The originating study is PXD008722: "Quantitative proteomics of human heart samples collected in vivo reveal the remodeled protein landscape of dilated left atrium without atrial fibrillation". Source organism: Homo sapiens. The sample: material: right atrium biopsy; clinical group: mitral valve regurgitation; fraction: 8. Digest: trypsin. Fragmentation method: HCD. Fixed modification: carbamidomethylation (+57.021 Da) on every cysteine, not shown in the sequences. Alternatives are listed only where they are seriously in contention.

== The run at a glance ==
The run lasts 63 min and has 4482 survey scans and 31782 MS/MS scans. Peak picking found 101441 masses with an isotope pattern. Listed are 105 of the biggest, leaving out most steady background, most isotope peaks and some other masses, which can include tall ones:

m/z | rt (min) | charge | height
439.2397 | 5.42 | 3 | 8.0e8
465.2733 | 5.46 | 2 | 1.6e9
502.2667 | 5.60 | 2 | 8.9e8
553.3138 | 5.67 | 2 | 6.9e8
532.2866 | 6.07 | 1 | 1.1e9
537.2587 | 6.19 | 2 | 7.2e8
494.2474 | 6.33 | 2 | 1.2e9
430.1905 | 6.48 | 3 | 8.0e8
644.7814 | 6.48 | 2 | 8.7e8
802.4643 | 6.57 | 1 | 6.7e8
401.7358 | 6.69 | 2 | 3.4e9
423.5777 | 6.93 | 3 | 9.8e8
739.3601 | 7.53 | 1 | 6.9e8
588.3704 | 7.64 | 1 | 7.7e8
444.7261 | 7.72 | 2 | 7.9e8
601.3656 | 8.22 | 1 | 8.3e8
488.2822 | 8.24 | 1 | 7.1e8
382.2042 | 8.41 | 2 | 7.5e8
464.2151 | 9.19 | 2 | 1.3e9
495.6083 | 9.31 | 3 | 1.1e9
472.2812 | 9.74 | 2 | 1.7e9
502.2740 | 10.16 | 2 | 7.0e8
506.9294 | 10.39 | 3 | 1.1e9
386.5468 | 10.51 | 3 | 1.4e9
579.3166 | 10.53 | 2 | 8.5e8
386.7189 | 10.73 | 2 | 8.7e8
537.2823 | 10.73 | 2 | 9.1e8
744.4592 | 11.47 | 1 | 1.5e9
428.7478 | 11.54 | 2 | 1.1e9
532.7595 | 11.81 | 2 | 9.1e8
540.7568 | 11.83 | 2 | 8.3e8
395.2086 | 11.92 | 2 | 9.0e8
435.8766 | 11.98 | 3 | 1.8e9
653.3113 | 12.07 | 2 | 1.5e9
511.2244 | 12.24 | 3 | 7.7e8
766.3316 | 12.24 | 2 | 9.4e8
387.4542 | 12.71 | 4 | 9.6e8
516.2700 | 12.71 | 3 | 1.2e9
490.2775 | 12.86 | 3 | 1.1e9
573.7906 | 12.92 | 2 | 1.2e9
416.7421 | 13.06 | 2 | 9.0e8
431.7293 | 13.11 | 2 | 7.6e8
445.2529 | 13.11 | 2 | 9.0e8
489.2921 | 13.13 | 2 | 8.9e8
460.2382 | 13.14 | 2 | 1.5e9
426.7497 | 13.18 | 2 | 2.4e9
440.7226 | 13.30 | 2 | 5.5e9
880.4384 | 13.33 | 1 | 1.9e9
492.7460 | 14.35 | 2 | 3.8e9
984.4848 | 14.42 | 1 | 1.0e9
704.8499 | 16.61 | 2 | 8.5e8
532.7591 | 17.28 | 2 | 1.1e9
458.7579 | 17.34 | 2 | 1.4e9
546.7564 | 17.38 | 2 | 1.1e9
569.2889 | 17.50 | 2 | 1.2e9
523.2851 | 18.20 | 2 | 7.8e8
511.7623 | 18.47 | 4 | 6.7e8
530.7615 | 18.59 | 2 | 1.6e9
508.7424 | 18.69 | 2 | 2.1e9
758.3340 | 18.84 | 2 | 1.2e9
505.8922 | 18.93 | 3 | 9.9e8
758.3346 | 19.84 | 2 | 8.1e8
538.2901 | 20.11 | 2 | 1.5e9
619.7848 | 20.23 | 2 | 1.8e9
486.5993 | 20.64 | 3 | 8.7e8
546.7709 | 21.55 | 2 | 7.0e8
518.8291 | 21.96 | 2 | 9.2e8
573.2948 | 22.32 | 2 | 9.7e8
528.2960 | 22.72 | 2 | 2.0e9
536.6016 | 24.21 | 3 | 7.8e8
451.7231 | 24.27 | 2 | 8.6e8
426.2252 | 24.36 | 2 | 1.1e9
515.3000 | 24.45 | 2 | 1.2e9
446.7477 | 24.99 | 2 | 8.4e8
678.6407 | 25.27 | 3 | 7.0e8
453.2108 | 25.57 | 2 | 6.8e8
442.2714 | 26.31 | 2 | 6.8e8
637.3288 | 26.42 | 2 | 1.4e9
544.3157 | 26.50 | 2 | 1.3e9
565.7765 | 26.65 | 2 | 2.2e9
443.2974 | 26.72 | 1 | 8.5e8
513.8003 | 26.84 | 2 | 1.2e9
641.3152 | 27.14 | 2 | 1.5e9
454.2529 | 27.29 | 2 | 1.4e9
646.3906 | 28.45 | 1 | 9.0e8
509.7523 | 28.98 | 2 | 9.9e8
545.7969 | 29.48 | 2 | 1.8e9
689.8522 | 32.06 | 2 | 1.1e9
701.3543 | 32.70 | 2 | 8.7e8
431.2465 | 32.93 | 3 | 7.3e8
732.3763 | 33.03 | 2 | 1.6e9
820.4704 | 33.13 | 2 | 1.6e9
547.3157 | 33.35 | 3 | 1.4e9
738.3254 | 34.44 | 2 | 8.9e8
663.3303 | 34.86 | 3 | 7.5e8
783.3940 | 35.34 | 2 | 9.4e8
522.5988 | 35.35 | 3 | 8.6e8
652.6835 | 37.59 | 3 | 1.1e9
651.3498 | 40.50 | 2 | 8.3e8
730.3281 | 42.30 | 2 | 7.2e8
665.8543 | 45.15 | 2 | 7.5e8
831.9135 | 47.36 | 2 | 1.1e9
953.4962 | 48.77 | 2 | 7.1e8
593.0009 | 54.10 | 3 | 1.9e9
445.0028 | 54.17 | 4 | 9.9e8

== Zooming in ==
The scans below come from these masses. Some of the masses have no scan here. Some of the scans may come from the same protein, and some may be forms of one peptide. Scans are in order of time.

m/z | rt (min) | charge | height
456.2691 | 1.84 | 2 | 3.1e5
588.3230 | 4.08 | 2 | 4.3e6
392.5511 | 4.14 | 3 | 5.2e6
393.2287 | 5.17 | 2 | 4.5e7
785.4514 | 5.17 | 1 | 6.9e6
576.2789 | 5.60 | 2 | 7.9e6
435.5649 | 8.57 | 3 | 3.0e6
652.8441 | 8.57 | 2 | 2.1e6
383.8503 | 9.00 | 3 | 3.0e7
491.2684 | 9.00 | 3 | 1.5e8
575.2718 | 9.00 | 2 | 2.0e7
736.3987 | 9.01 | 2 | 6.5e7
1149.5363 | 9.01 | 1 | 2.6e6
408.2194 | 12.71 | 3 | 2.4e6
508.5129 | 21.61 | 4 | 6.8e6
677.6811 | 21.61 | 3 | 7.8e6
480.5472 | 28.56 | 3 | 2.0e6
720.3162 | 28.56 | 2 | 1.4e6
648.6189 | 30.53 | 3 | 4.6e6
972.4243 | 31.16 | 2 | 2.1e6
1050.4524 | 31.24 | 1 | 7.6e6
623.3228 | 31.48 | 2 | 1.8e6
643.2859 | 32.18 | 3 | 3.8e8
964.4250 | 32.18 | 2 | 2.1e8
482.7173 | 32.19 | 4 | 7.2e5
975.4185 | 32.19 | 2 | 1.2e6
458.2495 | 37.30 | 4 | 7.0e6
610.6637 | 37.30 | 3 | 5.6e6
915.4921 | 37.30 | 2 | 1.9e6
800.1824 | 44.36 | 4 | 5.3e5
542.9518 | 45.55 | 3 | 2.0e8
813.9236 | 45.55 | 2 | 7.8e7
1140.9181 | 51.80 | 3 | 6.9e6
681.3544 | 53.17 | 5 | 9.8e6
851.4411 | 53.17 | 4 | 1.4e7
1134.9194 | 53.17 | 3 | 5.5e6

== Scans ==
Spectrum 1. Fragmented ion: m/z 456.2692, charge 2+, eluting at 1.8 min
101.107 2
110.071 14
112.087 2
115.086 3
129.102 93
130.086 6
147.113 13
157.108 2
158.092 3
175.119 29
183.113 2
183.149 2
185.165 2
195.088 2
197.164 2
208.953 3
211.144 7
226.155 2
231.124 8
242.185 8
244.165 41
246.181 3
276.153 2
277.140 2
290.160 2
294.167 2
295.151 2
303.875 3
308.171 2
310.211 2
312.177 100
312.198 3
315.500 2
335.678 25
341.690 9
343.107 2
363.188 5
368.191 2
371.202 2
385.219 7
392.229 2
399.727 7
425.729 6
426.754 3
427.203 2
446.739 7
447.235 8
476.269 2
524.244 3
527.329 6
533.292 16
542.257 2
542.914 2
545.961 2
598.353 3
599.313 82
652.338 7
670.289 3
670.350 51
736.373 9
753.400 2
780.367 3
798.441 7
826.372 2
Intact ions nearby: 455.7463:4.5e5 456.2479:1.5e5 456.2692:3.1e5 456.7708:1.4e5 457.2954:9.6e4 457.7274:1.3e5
Annotated peaks: 147.113 -> y1; 276.153 -> y2; 363.188 -> y3; 476.269 -> y4; 533.292 -> y5; 670.350 -> y6; 335.678 -> y6++; 798.441 -> y7; 399.727 -> y7++; 242.185 -> b2; 129.102 -> y1-H2O; 130.086 -> y1-NH3; 652.338 -> y6-H2O; 308.171 -> int. HGL; 101.107 -> Imm-K; 110.071 -> Imm-H
Hits:
1. IKHGLSEK [0.99]

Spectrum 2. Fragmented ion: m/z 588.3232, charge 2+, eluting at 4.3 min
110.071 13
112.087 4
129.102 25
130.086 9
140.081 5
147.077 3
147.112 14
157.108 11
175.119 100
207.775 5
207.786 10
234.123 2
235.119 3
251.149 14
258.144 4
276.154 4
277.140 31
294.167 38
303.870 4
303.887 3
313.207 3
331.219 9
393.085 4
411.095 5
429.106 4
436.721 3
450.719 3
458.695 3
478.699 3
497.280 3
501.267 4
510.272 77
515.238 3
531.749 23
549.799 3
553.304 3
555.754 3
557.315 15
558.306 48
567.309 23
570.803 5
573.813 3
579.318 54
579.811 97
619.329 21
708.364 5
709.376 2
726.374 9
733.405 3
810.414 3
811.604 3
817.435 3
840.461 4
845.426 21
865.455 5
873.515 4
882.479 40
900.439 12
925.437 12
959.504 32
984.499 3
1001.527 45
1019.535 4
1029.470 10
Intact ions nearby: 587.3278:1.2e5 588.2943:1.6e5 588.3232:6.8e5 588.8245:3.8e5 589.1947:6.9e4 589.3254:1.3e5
Annotated peaks: 175.119 -> y1; 331.219 -> y2; 557.315 -> y4; 882.479 -> y7; 294.167 -> b2; 619.329 -> b5; 845.426 -> b7; 1001.527 -> b8; 501.267 -> b8++; 157.108 -> y1-H2O; 313.207 -> y2-H2O; 865.455 -> y7-NH3; 276.154 -> b2-H2O; 277.140 -> b2-NH3; 984.499 -> b8-NH3; 817.435 -> a7; 579.318 -> parent-H2O++; 579.811 -> parent-NH3++; 708.364 -> int. PVEPER; 110.071 -> Imm-H; 112.087 -> Imm-R-NH3
Hits:
1. HRPVEPERR [0.85]
2. anything else [0.15]

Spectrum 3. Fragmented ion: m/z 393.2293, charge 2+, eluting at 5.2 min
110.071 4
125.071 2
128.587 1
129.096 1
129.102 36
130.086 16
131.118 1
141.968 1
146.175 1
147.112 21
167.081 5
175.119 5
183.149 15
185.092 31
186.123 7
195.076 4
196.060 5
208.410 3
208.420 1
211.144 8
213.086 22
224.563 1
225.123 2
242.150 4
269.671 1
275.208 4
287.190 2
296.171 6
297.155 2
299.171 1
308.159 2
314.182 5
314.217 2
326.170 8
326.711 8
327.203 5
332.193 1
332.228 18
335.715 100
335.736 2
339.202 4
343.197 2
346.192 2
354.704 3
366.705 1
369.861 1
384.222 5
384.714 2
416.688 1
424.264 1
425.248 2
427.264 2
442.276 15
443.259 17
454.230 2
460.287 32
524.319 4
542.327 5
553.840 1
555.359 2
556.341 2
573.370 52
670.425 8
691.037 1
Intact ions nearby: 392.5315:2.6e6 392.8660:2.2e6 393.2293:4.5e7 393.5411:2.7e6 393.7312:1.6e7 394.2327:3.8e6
Annotated peaks: 147.112 -> y1; 275.208 -> y2; 332.228 -> y3; 460.287 -> y4; 573.370 -> y5; 287.190 -> y5++; 670.425 -> y6; 335.715 -> y6++; 213.086 -> b2; 326.170 -> b3; 454.230 -> b4; 129.102 -> y1-H2O; 130.086 -> y1-NH3; 314.217 -> y3-H2O; 442.276 -> y4-H2O; 443.259 -> y4-NH3; 556.341 -> y5-NH3; 327.203 -> y6-NH3++; 195.076 -> b2-H2O; 308.159 -> b3-H2O; 185.092 -> a2; 384.222 -> parent-H2O++; 384.714 -> parent-NH3++; 183.149 -> int. PL-CO; 186.123 -> int. GK; 211.144 -> int. PL; 242.150 -> int. LQ; 299.171 -> int. LQG; 314.182 -> int. QGK; 339.202 -> int. PLQ; 427.264 -> int. LQGK; 524.319 -> int. PLQGK
Hits:
1. DPLQGKK [0.99]

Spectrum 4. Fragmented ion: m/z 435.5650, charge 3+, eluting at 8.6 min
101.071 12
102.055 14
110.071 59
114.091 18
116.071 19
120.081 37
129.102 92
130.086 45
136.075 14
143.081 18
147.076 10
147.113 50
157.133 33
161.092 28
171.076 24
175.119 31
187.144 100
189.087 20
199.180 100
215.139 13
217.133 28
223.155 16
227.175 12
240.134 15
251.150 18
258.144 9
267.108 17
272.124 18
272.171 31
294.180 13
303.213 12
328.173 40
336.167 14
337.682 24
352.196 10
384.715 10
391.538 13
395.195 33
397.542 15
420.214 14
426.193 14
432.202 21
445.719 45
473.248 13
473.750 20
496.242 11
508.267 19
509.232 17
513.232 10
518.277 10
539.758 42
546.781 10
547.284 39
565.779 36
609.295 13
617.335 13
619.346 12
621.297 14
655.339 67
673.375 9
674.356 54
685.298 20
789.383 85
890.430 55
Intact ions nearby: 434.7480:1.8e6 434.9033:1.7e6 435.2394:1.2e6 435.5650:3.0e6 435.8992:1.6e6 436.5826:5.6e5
Annotated peaks: 147.113 -> y1; 303.213 -> y2; 617.335 -> y5; 674.356 -> y6; 337.682 -> y6++; 789.383 -> y7; 395.195 -> y7++; 890.430 -> y8; 445.719 -> y8++; 496.242 -> y9++; 539.758 -> y10++; 227.175 -> b2; 129.102 -> y1-H2O; 130.086 -> y1-NH3; 199.180 -> a2; 101.071 -> Imm-Q; 102.055 -> Imm-E
Hits:
1. IISTTN[Deamidated]GGQERK [0.99]

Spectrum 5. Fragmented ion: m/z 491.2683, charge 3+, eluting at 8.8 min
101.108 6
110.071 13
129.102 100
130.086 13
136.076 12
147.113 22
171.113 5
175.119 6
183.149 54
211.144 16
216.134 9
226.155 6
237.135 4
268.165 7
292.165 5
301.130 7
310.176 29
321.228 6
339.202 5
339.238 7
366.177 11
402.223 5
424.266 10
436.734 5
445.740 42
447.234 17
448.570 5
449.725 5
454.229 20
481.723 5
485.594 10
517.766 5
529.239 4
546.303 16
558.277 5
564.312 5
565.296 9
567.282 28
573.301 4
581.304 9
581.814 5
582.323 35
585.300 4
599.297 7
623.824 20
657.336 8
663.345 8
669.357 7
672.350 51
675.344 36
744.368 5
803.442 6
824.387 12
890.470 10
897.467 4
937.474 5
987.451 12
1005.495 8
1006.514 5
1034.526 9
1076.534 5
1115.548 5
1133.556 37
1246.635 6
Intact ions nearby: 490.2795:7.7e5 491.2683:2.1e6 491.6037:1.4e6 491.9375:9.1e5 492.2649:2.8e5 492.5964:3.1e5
Annotated peaks: 147.113 -> y1; 310.176 -> y2; 447.234 -> y3; 546.303 -> y4; 675.344 -> y5; 803.442 -> y6; 402.223 -> y6++; 890.470 -> y7; 445.740 -> y7++; 1005.495 -> y8; 1076.534 -> y9; 1133.556 -> y10; 567.282 -> y10++; 1246.635 -> y11; 623.824 -> y11++; 672.350 -> y12++; 448.570 -> y12+++; 226.155 -> b2; 339.238 -> b3; 582.323 -> b6; 669.357 -> b7; 581.814 -> b11++; 663.345 -> b12++; 129.102 -> y1-H2O; 130.086 -> y1-NH3; 292.165 -> y2-H2O; 657.336 -> y5-H2O; 436.734 -> y7-H2O++; 1115.548 -> y10-H2O; 558.277 -> y10-H2O++; 321.228 -> b3-H2O; 564.312 -> b6-H2O; 565.296 -> b6-NH3; 573.301 -> b11-NH3++; 101.108 -> a1; 485.594 -> parent-NH3+++; 171.113 -> int. IG; 183.149 -> int. PI-CO; 211.144 -> int. PI; 216.134 -> int. SK; 237.135 -> int. VH; 268.165 -> int. PIG; 301.130 -> int. HY; 339.202 -> int. PIGA; 366.177 -> int. EVH; 454.229 -> int. PIGAD; 529.239 -> int. EVHY; 110.071 -> Imm-H; 136.076 -> Imm-Y
Hits:
1. KPIGADSKEVHYK [0.99]

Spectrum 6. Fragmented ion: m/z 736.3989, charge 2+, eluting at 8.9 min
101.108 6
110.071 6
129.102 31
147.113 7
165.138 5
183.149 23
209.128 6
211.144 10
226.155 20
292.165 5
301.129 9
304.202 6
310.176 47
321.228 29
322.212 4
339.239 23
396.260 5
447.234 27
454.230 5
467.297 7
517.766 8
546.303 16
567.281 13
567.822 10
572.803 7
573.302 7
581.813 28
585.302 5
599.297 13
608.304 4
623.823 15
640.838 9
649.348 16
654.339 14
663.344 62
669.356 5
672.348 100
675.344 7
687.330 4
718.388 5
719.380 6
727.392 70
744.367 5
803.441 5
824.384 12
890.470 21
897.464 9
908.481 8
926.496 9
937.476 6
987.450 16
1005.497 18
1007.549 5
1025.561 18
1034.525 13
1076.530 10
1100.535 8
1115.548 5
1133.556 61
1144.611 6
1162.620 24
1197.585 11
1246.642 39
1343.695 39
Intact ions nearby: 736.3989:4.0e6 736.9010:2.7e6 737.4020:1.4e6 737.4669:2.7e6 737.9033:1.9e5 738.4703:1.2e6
The same neutral mass as scan 5, at another charge and at about the same time. The peaks in common include that scan's y7, y8, y9, y10, y10++, y11, y11++ and y12++.
Annotated peaks: 147.113 -> y1; 310.176 -> y2; 447.234 -> y3; 546.303 -> y4; 675.344 -> y5; 803.441 -> y6; 890.470 -> y7; 1005.497 -> y8; 1076.530 -> y9; 1133.556 -> y10; 567.281 -> y10++; 1246.642 -> y11; 623.823 -> y11++; 1343.695 -> y12; 672.348 -> y12++; 226.155 -> b2; 339.239 -> b3; 396.260 -> b4; 467.297 -> b5; 669.356 -> b7; 926.496 -> b9; 1025.561 -> b10; 1162.620 -> b11; 581.813 -> b11++; 663.344 -> b12++; 129.102 -> y1-H2O; 292.165 -> y2-H2O; 1115.548 -> y10-H2O; 209.128 -> b2-NH3; 321.228 -> b3-H2O; 322.212 -> b3-NH3; 908.481 -> b9-H2O; 1007.549 -> b10-H2O; 1144.611 -> b11-H2O; 572.803 -> b11-H2O++; 573.302 -> b11-NH3++; 654.339 -> b12-H2O++; 101.108 -> a1; 727.392 -> parent-H2O++; 183.149 -> int. PI-CO; 211.144 -> int. PI; 301.129 -> int. HY; 454.230 -> int. PIGAD; 110.071 -> Imm-H
Hits:
1. KPIGADSKEVHYK [0.99]

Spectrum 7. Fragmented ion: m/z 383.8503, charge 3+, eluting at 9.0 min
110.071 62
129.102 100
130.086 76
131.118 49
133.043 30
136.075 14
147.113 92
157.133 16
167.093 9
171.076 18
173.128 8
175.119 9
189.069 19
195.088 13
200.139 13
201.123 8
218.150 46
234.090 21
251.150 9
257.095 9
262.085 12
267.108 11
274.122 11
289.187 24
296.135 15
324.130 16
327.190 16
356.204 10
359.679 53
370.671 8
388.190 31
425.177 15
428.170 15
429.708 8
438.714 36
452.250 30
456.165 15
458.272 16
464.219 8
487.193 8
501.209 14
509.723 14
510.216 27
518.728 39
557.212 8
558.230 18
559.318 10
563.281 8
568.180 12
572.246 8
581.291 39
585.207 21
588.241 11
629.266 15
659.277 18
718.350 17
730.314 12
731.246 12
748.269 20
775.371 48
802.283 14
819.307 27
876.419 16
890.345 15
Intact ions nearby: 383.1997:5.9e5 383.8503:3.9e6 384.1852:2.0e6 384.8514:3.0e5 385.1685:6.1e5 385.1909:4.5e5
Annotated peaks: 147.113 -> y1; 218.150 -> y2; 289.187 -> y3; 452.250 -> y4; 581.291 -> y5; 718.350 -> y6; 359.679 -> y6++; 775.371 -> y7; 388.190 -> y7++; 876.419 -> y8; 438.714 -> y8++; 518.728 -> y9++; 274.122 -> b2; 129.102 -> y1-H2O; 130.086 -> y1-NH3; 200.139 -> y2-H2O; 201.123 -> y2-NH3; 563.281 -> y5-H2O; 429.708 -> y8-H2O++; 509.723 -> y9-H2O++; 510.216 -> y9-NH3++; 167.093 -> int. GH-CO; 195.088 -> int. GH; 234.090 -> int. CT-CO; 262.085 -> int. CT; 267.108 -> int. HE; 296.135 -> int. TGH; 324.130 -> int. GHE; 425.177 -> int. TGHE; 456.165 -> int. CTGH; 487.193 -> int. GHEY; 501.209 -> int. HEYA; 110.071 -> Imm-H; 133.043 -> Imm-C(cam); 136.075 -> Imm-Y
Hits:
1. LCTGHEYAAK [0.99]

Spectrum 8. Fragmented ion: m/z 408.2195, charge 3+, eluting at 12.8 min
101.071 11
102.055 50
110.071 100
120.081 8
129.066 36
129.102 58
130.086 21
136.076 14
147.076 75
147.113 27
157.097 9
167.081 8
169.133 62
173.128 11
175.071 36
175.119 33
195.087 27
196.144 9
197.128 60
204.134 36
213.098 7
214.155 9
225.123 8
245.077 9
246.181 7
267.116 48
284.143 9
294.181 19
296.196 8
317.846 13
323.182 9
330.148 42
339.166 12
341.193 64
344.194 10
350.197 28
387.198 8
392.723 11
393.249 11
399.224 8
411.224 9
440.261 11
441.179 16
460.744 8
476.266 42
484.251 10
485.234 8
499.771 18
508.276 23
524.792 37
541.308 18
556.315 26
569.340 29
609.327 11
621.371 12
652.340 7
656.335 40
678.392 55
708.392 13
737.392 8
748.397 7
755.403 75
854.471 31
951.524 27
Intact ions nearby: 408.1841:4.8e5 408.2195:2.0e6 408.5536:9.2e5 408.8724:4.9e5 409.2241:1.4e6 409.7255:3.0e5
Annotated peaks: -
Hits: not identified

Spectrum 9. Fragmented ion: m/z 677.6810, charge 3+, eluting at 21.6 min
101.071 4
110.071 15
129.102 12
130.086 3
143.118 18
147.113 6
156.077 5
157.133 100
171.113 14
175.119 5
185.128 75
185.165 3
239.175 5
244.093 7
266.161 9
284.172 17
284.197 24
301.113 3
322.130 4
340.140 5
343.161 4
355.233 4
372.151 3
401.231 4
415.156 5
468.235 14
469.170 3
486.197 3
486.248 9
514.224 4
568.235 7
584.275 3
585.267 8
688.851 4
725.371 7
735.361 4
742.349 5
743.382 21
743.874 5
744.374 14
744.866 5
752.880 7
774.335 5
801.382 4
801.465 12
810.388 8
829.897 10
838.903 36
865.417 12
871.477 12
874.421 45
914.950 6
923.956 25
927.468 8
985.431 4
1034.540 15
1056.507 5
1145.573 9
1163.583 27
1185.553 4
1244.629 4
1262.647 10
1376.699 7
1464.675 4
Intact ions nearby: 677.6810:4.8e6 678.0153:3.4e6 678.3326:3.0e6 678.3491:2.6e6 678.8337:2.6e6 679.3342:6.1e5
Annotated peaks: 147.113 -> y1; 284.172 -> y2; 486.248 -> y3; 743.382 -> y6; 871.477 -> y7; 1034.540 -> y8; 1163.583 -> y9; 1262.647 -> y10; 1376.699 -> y11; 688.851 -> y11++; 752.880 -> y12++; 810.388 -> y13++; 838.903 -> y14++; 923.956 -> y16++; 185.128 -> b2; 284.197 -> b3; 355.233 -> b4; 129.102 -> y1-H2O; 130.086 -> y1-NH3; 266.161 -> y2-H2O; 468.235 -> y3-H2O; 725.371 -> y6-H2O; 1145.573 -> y9-H2O; 743.874 -> y12-H2O++; 744.374 -> y12-NH3++; 801.382 -> y13-H2O++; 829.897 -> y14-H2O++; 914.950 -> y16-H2O++; 157.133 -> a2; 143.118 -> int. VA-CO; 171.113 -> int. VA; 244.093 -> int. DQ; 301.113 -> int. GDQ; 340.140 -> int. W[Oxidation]H; 343.161 -> int. NVE; 372.151 -> int. AGDQ; 415.156 -> int. GDQN; 101.071 -> Imm-Q; 110.071 -> Imm-H
Hits:
1. AIVAGDQNVEYKGTVW[Oxidation]HK [0.90]

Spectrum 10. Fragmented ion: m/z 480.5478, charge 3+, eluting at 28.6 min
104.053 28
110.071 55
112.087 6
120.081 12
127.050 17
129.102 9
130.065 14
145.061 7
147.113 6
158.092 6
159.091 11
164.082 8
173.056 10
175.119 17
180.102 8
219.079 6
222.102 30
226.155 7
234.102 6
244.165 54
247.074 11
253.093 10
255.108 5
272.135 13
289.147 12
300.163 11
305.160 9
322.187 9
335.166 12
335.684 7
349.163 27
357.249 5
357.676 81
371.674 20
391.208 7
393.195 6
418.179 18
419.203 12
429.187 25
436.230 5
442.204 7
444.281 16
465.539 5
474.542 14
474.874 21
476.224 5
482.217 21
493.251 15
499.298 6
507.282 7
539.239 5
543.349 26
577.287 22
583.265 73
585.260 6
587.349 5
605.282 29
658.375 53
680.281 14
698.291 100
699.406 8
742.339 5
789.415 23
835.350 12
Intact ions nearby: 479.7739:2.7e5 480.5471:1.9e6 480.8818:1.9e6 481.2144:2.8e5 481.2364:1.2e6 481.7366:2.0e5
Annotated peaks: 175.119 -> y1; 322.187 -> y2; 482.217 -> y3; 583.265 -> y4; 698.291 -> y5; 835.350 -> y6; 418.179 -> y6++; 442.204 -> y9+++; 272.135 -> b2; 419.203 -> b3; 605.282 -> b4; 742.339 -> b5; 371.674 -> b5++; 429.187 -> b6++; 158.092 -> y1-NH3; 305.160 -> y2-NH3; 680.281 -> y5-H2O; 255.108 -> b2-NH3; 391.208 -> a3; 577.287 -> a4; 474.542 -> parent-H2O+++; 474.874 -> parent-NH3+++; 253.093 -> int. HD; 110.071 -> Imm-H; 112.087 -> Imm-R-NH3; 120.081 -> Imm-F; 159.091 -> Imm-W
Hits:
1. N[Deamidated]RFWHDTCFR [0.99]

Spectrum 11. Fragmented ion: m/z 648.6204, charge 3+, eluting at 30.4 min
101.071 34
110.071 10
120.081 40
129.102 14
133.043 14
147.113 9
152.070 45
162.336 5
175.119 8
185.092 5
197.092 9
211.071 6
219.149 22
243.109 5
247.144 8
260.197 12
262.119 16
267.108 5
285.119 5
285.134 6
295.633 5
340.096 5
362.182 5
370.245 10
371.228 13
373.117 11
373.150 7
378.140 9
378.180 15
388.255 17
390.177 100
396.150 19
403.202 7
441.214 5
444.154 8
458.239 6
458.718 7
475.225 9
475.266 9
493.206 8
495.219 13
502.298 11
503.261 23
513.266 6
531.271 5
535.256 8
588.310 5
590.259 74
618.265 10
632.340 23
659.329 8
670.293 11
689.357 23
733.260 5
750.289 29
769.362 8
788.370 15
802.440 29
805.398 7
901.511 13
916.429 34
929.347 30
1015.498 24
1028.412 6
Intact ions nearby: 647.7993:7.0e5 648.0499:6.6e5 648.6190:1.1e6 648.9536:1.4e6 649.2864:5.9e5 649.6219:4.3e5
Annotated peaks: -
Hits: unidentified

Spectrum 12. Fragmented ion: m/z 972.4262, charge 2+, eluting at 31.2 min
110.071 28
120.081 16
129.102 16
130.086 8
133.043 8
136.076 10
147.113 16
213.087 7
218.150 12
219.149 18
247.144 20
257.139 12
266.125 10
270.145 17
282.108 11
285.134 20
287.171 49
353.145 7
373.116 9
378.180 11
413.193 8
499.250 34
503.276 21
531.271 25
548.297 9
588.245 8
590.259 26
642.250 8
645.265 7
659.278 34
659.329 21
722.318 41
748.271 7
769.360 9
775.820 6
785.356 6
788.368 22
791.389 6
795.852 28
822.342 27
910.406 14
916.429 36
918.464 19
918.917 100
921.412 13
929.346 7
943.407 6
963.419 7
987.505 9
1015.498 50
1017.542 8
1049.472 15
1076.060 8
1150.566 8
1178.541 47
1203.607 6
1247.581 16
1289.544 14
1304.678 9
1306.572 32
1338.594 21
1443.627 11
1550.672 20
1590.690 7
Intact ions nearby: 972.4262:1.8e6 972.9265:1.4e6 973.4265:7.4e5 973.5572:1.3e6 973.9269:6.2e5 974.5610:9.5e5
Annotated peaks: 147.113 -> y1; 218.150 -> y2; 378.180 -> y3; 929.346 -> y7; 775.820 -> y12++; 247.144 -> b2; 531.271 -> b4; 659.329 -> b5; 788.368 -> b6; 916.429 -> b7; 1015.498 -> b8; 1338.594 -> b10; 129.102 -> y1-H2O; 130.086 -> y1-NH3; 588.245 -> y5-H2O; 748.271 -> y6-H2O; 499.250 -> b8-H2O++; 219.149 -> a2; 503.276 -> a4; 987.505 -> a8; 963.419 -> parent-H2O++; 413.193 -> int. FHQ; 110.071 -> Imm-H; 120.081 -> Imm-F; 133.043 -> Imm-C(cam); 136.076 -> Imm-Y
Hits:
1. FVFHQEQVYCP[Oxidation]DCAK [0.75]
2. anything else [0.25]

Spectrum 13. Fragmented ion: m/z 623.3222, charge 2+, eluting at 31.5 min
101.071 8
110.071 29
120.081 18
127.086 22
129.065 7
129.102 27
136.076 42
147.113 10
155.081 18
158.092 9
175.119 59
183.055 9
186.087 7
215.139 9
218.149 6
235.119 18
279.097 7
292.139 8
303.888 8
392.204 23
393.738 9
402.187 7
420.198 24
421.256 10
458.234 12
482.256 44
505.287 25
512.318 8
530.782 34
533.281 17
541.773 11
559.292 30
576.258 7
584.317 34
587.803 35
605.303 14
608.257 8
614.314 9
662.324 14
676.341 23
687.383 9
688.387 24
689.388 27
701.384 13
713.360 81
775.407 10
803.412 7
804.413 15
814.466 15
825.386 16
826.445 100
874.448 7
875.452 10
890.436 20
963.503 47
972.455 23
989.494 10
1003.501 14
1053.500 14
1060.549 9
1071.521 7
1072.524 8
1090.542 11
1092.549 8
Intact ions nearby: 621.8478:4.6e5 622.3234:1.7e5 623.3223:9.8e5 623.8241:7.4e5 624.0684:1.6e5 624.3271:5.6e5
Annotated peaks: 175.119 -> y1; 421.256 -> y3; 584.317 -> y4; 713.360 -> y5; 826.445 -> y6; 963.503 -> y7; 482.256 -> y7++; 1060.549 -> y8; 530.782 -> y8++; 559.292 -> y9++; 587.803 -> y10++; 129.065 -> b2; 186.087 -> b3; 420.198 -> b5; 533.281 -> b6; 662.324 -> b7; 825.386 -> b8; 972.455 -> b9; 1071.521 -> b10; 402.187 -> b5-H2O; 101.071 -> a2; 158.092 -> a3; 392.204 -> a5; 505.287 -> a6; 614.314 -> parent-H2O++; 127.086 -> int. GP-CO; 155.081 -> int. GP; 235.119 -> int. PH; 292.139 -> int. GPH; 110.071 -> Imm-H; 120.081 -> Imm-F; 136.076 -> Imm-Y; 1072.524 -> b10 isotope
Hits:
1. AGGPHLEYFVR [0.99]
Probable second peptide in the scan: KKLDESIYDVAFHSSK, charge 3, m/z 622.99; its peaks: 147.113 -> y1; 458.234 -> y4; 605.303 -> y5; 676.341 -> y6; 701.384 -> b6; 775.407 -> y7; 814.466 -> b7; 890.436 -> y8; 1053.500 -> y9; 1092.549 -> b9

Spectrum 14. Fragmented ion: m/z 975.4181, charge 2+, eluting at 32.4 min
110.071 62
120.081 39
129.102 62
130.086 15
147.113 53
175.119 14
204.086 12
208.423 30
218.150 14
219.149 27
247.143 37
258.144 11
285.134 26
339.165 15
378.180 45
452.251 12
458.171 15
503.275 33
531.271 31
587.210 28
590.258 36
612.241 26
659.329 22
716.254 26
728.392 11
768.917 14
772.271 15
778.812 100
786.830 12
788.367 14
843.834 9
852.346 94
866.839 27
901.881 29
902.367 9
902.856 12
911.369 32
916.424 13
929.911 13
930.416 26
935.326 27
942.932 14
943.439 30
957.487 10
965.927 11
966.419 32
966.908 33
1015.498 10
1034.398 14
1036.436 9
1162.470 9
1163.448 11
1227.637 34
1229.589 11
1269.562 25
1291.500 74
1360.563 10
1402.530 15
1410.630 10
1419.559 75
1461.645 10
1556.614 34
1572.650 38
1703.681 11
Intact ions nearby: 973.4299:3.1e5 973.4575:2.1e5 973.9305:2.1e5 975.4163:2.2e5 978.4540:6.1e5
Annotated peaks: 147.113 -> y1; 218.150 -> y2; 378.180 -> y3; 612.241 -> y5; 772.271 -> y6; 935.326 -> y7; 1034.398 -> y8; 1162.470 -> y9; 1291.500 -> y10; 1419.559 -> y11; 1556.614 -> y12; 778.812 -> y12++; 1703.681 -> y13; 852.346 -> y13++; 901.881 -> y14++; 247.143 -> b2; 531.271 -> b4; 659.329 -> b5; 788.367 -> b6; 916.424 -> b7; 1015.498 -> b8; 1572.650 -> b12; 786.830 -> b12++; 866.839 -> b13++; 902.367 -> b14++; 129.102 -> y1-H2O; 130.086 -> y1-NH3; 1402.530 -> y11-NH3; 843.834 -> y13-NH3++; 219.149 -> a2; 503.275 -> a4; 966.419 -> parent-H2O++; 966.908 -> parent-NH3++; 285.134 -> int. FH; 110.071 -> Imm-H; 120.081 -> Imm-F
Hits:
1. FVFHQEQVYCPDCAK with a sodium ion in place of a proton (+21.982 Da) (unlocalised) [0.90]

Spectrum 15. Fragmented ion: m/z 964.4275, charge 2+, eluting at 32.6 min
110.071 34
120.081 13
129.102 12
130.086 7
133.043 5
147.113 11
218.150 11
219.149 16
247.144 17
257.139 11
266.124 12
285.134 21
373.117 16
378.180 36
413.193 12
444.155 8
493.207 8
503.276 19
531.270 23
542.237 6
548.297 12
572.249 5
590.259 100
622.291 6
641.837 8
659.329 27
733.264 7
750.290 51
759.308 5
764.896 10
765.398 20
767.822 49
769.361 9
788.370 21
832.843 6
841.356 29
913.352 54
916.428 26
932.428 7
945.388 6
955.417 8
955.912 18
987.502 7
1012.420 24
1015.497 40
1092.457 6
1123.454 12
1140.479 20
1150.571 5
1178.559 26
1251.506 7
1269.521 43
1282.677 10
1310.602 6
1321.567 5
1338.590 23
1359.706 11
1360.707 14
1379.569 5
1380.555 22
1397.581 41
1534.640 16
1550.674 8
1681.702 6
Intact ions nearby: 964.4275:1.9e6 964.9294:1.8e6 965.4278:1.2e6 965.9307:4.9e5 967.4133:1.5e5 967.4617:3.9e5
Against scan 14, the neutral mass is about 21.98 Da lighter. Shared peaks include scan 14's b4, b5, b6, b7, b8, y1, y2 and y3. Shifted by that mass: scan 14's b12 to 1550.674, y5 to 590.259, y6 to 750.290, y7 to 913.352, y8 to 1012.420.
Annotated peaks: 147.113 -> y1; 218.150 -> y2; 378.180 -> y3; 493.207 -> y4; 590.259 -> y5; 750.290 -> y6; 913.352 -> y7; 1012.420 -> y8; 1140.479 -> y9; 1269.521 -> y10; 1397.581 -> y11; 1534.640 -> y12; 767.822 -> y12++; 1681.702 -> y13; 841.356 -> y13++; 247.144 -> b2; 531.270 -> b4; 659.329 -> b5; 788.370 -> b6; 916.428 -> b7; 1015.497 -> b8; 1178.559 -> b9; 1338.590 -> b10; 1550.674 -> b12; 129.102 -> y1-H2O; 130.086 -> y1-NH3; 572.249 -> y5-H2O; 733.264 -> y6-NH3; 1123.454 -> y9-NH3; 1251.506 -> y10-H2O; 1379.569 -> y11-H2O; 1380.555 -> y11-NH3; 759.308 -> y12-NH3++; 832.843 -> y13-NH3++; 1321.567 -> b10-NH3; 219.149 -> a2; 503.276 -> a4; 987.502 -> a8; 1150.571 -> a9; 1310.602 -> a10; 955.417 -> parent-H2O++; 955.912 -> parent-NH3++; 257.139 -> int. FH-CO; 266.124 -> int. HQ; 285.134 -> int. FH; 373.117 -> int. CPD; 413.193 -> int. FHQ; 444.155 -> int. PDCA; 542.237 -> int. FHQE; 110.071 -> Imm-H; 120.081 -> Imm-F; 133.043 -> Imm-C(cam)
Hits:
1. FVFHQEQVYCPDCAK [0.99]

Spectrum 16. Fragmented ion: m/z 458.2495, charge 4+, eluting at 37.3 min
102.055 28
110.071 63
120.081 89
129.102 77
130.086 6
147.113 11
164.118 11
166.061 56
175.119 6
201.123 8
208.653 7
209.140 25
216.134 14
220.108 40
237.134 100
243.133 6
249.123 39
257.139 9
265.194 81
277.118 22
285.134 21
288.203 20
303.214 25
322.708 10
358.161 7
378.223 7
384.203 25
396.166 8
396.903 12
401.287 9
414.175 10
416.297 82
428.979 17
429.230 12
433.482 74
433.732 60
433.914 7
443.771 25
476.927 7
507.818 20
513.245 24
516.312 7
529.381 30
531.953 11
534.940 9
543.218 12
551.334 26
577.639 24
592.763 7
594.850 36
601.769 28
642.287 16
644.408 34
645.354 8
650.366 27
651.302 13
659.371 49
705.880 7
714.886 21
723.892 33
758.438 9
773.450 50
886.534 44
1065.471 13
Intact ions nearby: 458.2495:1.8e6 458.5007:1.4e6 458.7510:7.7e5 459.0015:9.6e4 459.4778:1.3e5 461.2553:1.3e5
Annotated peaks: 147.113 -> y1; 303.214 -> y2; 416.297 -> y3; 208.653 -> y3++; 529.381 -> y4; 265.194 -> y4++; 644.408 -> y5; 322.708 -> y5++; 773.450 -> y6; 886.534 -> y7; 443.771 -> y7++; 507.818 -> y8++; 551.334 -> y9++; 594.850 -> y10++; 396.903 -> y10+++; 659.371 -> y11++; 723.892 -> y12++; 531.953 -> y13+++; 577.639 -> y14+++; 433.482 -> y14++++; 237.134 -> b2; 384.203 -> b3; 513.245 -> b4; 642.287 -> b5; 651.302 -> b11++; 129.102 -> y1-H2O; 130.086 -> y1-NH3; 378.223 -> y6-H2O++; 650.366 -> y11-H2O++; 714.886 -> y12-H2O++; 209.140 -> a2; 216.134 -> int. SK; 243.133 -> int. LE; 249.123 -> int. FE-CO; 257.139 -> int. HF-CO; 277.118 -> int. FE; 285.134 -> int. HF; 358.161 -> int. LED; 396.166 -> int. HFE-H2O; 414.175 -> int. HFE; 543.218 -> int. HFEE; 102.055 -> Imm-E; 110.071 -> Imm-H; 120.081 -> Imm-F; 433.732 -> y14++++ isotope
Hits:
1. VHFEESSKLEDLLRK [0.99]

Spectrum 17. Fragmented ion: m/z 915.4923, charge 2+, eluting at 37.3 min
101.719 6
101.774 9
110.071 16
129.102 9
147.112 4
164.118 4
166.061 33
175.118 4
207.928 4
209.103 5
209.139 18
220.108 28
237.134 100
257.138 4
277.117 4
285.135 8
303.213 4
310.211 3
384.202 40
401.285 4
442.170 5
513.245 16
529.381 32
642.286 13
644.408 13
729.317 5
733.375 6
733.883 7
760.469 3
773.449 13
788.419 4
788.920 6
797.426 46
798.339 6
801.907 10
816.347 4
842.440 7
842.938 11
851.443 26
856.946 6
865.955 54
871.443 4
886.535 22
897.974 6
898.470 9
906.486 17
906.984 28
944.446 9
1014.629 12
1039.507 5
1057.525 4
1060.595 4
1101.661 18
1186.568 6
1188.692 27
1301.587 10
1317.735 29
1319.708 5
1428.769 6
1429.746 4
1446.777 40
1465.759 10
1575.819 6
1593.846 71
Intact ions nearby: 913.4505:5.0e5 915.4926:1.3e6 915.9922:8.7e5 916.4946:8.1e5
Same neutral mass as scan 16, in a different charge state and at about the same time. The peaks in common include scan 16's b4, b5, y1, y2, y4, y5, y6 and y7.
Annotated peaks: 147.112 -> y1; 303.213 -> y2; 529.381 -> y4; 644.408 -> y5; 773.449 -> y6; 886.535 -> y7; 1014.629 -> y8; 1101.661 -> y9; 1188.692 -> y10; 1317.735 -> y11; 1446.777 -> y12; 1593.846 -> y13; 797.426 -> y13++; 865.955 -> y14++; 237.134 -> b2; 384.202 -> b3; 513.245 -> b4; 642.286 -> b5; 729.317 -> b6; 816.347 -> b7; 944.446 -> b8; 1057.525 -> b9; 1186.568 -> b10; 1301.587 -> b11; 842.440 -> b14++; 129.102 -> y1-H2O; 1428.769 -> y12-H2O; 1429.746 -> y12-NH3; 788.419 -> y13-H2O++; 788.920 -> y13-NH3++; 856.946 -> y14-H2O++; 798.339 -> b7-H2O; 209.139 -> a2; 906.486 -> parent-H2O++; 906.984 -> parent-NH3++; 257.138 -> int. HF-CO; 277.117 -> int. FE; 285.135 -> int. HF; 110.071 -> Imm-H; 842.938 -> b14++ isotope
Hits:
1. VHFEESSKLEDLLRK [0.99]

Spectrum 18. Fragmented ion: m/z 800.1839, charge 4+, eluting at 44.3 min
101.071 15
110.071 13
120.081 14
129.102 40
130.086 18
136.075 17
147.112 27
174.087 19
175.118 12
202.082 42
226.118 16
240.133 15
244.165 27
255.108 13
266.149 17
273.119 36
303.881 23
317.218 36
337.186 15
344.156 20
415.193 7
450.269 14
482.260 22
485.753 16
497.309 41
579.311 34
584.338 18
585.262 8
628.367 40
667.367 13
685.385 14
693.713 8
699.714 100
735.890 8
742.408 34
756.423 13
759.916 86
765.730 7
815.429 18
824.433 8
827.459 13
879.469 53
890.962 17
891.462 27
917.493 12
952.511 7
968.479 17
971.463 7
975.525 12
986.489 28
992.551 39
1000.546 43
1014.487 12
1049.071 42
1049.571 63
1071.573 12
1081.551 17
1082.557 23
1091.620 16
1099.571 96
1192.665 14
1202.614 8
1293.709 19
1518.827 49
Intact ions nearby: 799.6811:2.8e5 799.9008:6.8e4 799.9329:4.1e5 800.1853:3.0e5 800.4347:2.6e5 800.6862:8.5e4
Annotated peaks: 147.112 -> y1; 317.218 -> y3; 628.367 -> y6; 742.408 -> y7; 879.469 -> y8; 992.551 -> y9; 1091.620 -> y10; 1192.665 -> y11; 1293.709 -> y12; 1518.827 -> y14; 759.916 -> y14++; 824.433 -> y15++; 1000.546 -> y19++; 667.367 -> y19+++; 1049.071 -> y20++; 699.714 -> y20+++; 202.082 -> b2; 273.119 -> b3; 344.156 -> b4; 415.193 -> b5; 986.489 -> b11; 1099.571 -> b12; 129.102 -> y1-H2O; 130.086 -> y1-NH3; 975.525 -> y9-NH3; 815.429 -> y15-H2O++; 255.108 -> b3-H2O; 585.262 -> b7-H2O; 968.479 -> b11-H2O; 174.087 -> a2; 1071.573 -> a12; 226.118 -> int. PQ; 240.133 -> int. PAA; 266.149 -> int. PPA; 337.186 -> int. PPAA; 450.269 -> int. PPAAL; 482.260 -> int. PAALE; 497.309 -> int. PKGTL; 579.311 -> int. PPAALE; 101.071 -> Imm-Q; 110.071 -> Imm-H; 1049.571 -> y20++ isotope
Hits:
1. NSAAATSPKGTLPPAALEPQTTVIHNPVDGIK selected as M+2 [0.99]

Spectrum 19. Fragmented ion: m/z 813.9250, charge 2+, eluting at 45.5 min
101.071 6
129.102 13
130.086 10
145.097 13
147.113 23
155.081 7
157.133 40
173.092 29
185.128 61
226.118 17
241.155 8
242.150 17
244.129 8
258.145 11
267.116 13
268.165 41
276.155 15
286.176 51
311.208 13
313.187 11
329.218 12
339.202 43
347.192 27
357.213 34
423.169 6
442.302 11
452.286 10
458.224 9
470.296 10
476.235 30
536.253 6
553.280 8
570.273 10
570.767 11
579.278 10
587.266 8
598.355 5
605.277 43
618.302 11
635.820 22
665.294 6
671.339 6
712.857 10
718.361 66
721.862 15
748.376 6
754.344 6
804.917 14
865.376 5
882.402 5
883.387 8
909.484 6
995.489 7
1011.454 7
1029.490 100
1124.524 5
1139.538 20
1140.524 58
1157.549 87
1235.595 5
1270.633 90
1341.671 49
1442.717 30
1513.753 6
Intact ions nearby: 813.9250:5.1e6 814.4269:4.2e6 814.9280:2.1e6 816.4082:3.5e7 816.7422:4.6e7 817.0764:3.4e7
Annotated peaks: 1270.633 -> y9; 635.820 -> y9++; 1341.671 -> y10; 671.339 -> y10++; 1442.717 -> y11; 721.862 -> y11++; 185.128 -> b2; 286.176 -> b3; 357.213 -> b4; 712.857 -> y11-H2O++; 268.165 -> b3-H2O; 339.202 -> b4-H2O; 718.361 -> b12-NH3++; 157.133 -> a2; 329.218 -> a4; 804.917 -> parent-H2O++; 145.097 -> int. TA-CO; 155.081 -> int. TA-H2O; 173.092 -> int. TA; 242.150 -> int. LQ; 101.071 -> Imm-Q
Hits:
1. ALTAEVYFLQCRR [0.90]

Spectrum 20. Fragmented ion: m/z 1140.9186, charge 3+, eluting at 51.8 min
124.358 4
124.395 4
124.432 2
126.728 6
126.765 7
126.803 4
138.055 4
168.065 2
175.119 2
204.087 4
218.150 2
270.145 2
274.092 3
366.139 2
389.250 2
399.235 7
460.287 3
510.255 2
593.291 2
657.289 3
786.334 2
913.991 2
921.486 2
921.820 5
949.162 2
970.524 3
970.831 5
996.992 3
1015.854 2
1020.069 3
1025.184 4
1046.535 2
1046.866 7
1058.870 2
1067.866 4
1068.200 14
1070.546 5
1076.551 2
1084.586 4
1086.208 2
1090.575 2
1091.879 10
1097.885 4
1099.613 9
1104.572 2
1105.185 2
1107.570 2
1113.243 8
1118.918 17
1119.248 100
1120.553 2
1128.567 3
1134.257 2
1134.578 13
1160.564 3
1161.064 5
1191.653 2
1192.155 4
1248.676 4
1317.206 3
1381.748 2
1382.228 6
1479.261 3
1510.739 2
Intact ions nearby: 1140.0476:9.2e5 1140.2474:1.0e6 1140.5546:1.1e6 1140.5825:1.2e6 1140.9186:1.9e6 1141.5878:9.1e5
Annotated peaks: 218.150 -> y2; 510.255 -> y4; 657.289 -> y5; 786.334 -> y6; 1160.564 -> y19++; 399.235 -> b3; 1099.613 -> b9; 913.991 -> b15++; 970.524 -> b16++; 1020.069 -> b17++; 1084.586 -> b18++; 1191.653 -> b20++; 1248.676 -> b21++; 1317.206 -> b22++; 593.291 -> y5-CH4SO; 1128.567 -> y19-CH4SO++; 1118.918 -> parent-CH4SO+++; 1134.578 -> parent-NH3+++; 1119.248 -> parent-CH4SO+++ isotope; 1161.064 -> y19++ isotope; 1192.155 -> b20++ isotope
Hits:
1. LERPVIYIDQTRENVLVETLNHEM[Oxidation]YEAK selected as M+2 [0.90]

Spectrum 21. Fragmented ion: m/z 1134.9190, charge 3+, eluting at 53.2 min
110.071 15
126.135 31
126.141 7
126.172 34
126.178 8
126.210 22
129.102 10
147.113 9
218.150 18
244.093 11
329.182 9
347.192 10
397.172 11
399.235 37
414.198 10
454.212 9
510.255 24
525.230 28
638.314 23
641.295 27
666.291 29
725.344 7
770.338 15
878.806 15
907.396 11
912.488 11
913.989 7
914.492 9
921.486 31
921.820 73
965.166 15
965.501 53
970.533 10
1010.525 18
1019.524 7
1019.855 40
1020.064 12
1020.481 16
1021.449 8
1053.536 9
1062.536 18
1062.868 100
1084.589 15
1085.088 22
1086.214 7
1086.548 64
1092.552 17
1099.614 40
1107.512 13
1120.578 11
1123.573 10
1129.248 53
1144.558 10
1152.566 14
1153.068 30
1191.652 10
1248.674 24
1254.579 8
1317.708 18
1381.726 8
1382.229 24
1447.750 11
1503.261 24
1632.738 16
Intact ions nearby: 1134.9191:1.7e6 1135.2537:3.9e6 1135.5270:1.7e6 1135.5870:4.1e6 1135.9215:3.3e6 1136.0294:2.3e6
Annotated peaks: 147.113 -> y1; 218.150 -> y2; 347.192 -> y3; 510.255 -> y4; 641.295 -> y5; 770.338 -> y6; 907.396 -> y7; 1021.449 -> y8; 1152.566 -> y19++; 399.235 -> b3; 1099.614 -> b9; 913.989 -> b15++; 970.533 -> b16++; 1020.064 -> b17++; 1084.589 -> b18++; 1191.652 -> b20++; 1248.674 -> b21++; 1381.726 -> b23++; 129.102 -> y1-H2O; 329.182 -> y3-H2O; 1129.248 -> parent-NH3+++; 110.071 -> Imm-H; 914.492 -> b15++ isotope; 1085.088 -> b18++ isotope; 1153.068 -> y19++ isotope; 1382.229 -> b23++ isotope
Hits:
1. LERPVIYIDQTRENVLVETLNHEMYEAK [0.99]

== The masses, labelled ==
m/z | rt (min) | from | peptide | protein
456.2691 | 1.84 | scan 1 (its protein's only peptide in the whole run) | IKHGLSEK | OCIAD2 (rests on one peptide)
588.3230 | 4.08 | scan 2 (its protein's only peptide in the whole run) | HRPVEPERR | MRPL19 (rests on one peptide)
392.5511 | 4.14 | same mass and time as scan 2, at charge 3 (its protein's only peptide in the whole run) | HRPVEPERR | MRPL19 (rests on one peptide)
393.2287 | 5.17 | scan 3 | DPLQGKK | FHL1 (or a close relative)
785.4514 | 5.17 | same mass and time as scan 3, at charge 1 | DPLQGKK | FHL1 (or a close relative)
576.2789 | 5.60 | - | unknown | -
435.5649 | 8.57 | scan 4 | IISTTN[Deamidated]GGQERK | MAOB
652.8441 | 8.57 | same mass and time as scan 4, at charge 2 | IISTTN[Deamidated]GGQERK | MAOB
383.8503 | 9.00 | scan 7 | LCTGHEYAAK | CAMK2B
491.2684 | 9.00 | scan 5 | KPIGADSKEVHYK | FHL1 (or a close relative)
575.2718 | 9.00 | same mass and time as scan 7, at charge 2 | LCTGHEYAAK | CAMK2B
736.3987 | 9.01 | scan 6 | KPIGADSKEVHYK | FHL1 (or a close relative)
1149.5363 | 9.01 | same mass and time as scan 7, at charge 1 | LCTGHEYAAK | CAMK2B
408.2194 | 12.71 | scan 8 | unknown | -
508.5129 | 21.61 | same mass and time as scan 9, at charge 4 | AIVAGDQNVEYKGTVW[Oxidation]HK | FHL1 (or a close relative)
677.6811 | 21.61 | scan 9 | AIVAGDQNVEYKGTVW[Oxidation]HK | FHL1 (or a close relative)
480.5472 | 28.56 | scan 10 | N[Deamidated]RFWHDTCFR | FHL1 (or a close relative)
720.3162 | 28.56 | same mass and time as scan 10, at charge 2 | N[Deamidated]RFWHDTCFR | FHL1 (or a close relative)
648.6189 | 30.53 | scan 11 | unknown | -
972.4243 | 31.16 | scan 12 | FVFHQEQVYCP[Oxidation]DCAK (uncertain) | FHL1 (or a close relative), if the peptide is right
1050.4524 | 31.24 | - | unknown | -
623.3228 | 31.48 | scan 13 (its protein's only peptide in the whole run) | AGGPHLEYFVR | TH (rests on one peptide)
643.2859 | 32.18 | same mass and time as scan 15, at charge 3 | FVFHQEQVYCPDCAK | FHL1 (or a close relative)
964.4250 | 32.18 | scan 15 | FVFHQEQVYCPDCAK | FHL1 (or a close relative)
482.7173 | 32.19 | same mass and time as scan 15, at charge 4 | FVFHQEQVYCPDCAK | FHL1 (or a close relative)
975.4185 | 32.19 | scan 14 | FVFHQEQVYCPDCAK with a sodium ion in place of a proton (+21.982 Da); the site is not settled | FHL1 (or a close relative)
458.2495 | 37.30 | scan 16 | VHFEESSKLEDLLRK | XRCC6
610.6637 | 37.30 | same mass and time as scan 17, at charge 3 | VHFEESSKLEDLLRK | XRCC6
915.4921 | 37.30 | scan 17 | VHFEESSKLEDLLRK | XRCC6
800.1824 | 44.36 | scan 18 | NSAAATSPKGTLPPAALEPQTTVIHNPVDGIK selected as M+2 | CAMK2B
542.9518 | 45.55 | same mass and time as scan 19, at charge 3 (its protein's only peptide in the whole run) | ALTAEVYFLQCRR | DZIP3 (rests on one peptide)
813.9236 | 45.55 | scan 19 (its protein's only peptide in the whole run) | ALTAEVYFLQCRR | DZIP3 (rests on one peptide)
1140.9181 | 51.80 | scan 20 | LERPVIYIDQTRENVLVETLNHEM[Oxidation]YEAK selected as M+2 | MAOB
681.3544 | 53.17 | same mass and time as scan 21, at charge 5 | LERPVIYIDQTRENVLVETLNHEMYEAK | MAOB
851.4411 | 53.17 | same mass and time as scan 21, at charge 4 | LERPVIYIDQTRENVLVETLNHEMYEAK | MAOB
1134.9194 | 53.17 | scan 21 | LERPVIYIDQTRENVLVETLNHEMYEAK | MAOB

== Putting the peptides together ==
- Scans 3, 5, 6, 9, 10, 14 and 15: 5 peptides of Isoform 5 of Four and a half LIM domains protein 1 (FHL1, Q13642-5). These scans cover residues 28-34, 61-83, 123-140 and 280-294 of its 296 residues. Each could also come from a close relative. Scan 12 may belong here too.
- Scans 4, 20 and 21: 2 peptides of Amine oxidase [flavin-containing] B (MAOB, P27338). These scans cover residues 198-209 and 231-258 of its 520 residues.
- Scans 7 and 18: 2 peptides of Calcium/calmodulin-dependent protein kinase type II subunit beta (CAMK2B, Q13554). These scans cover residues 34-43 and 361-392 of its 666 residues.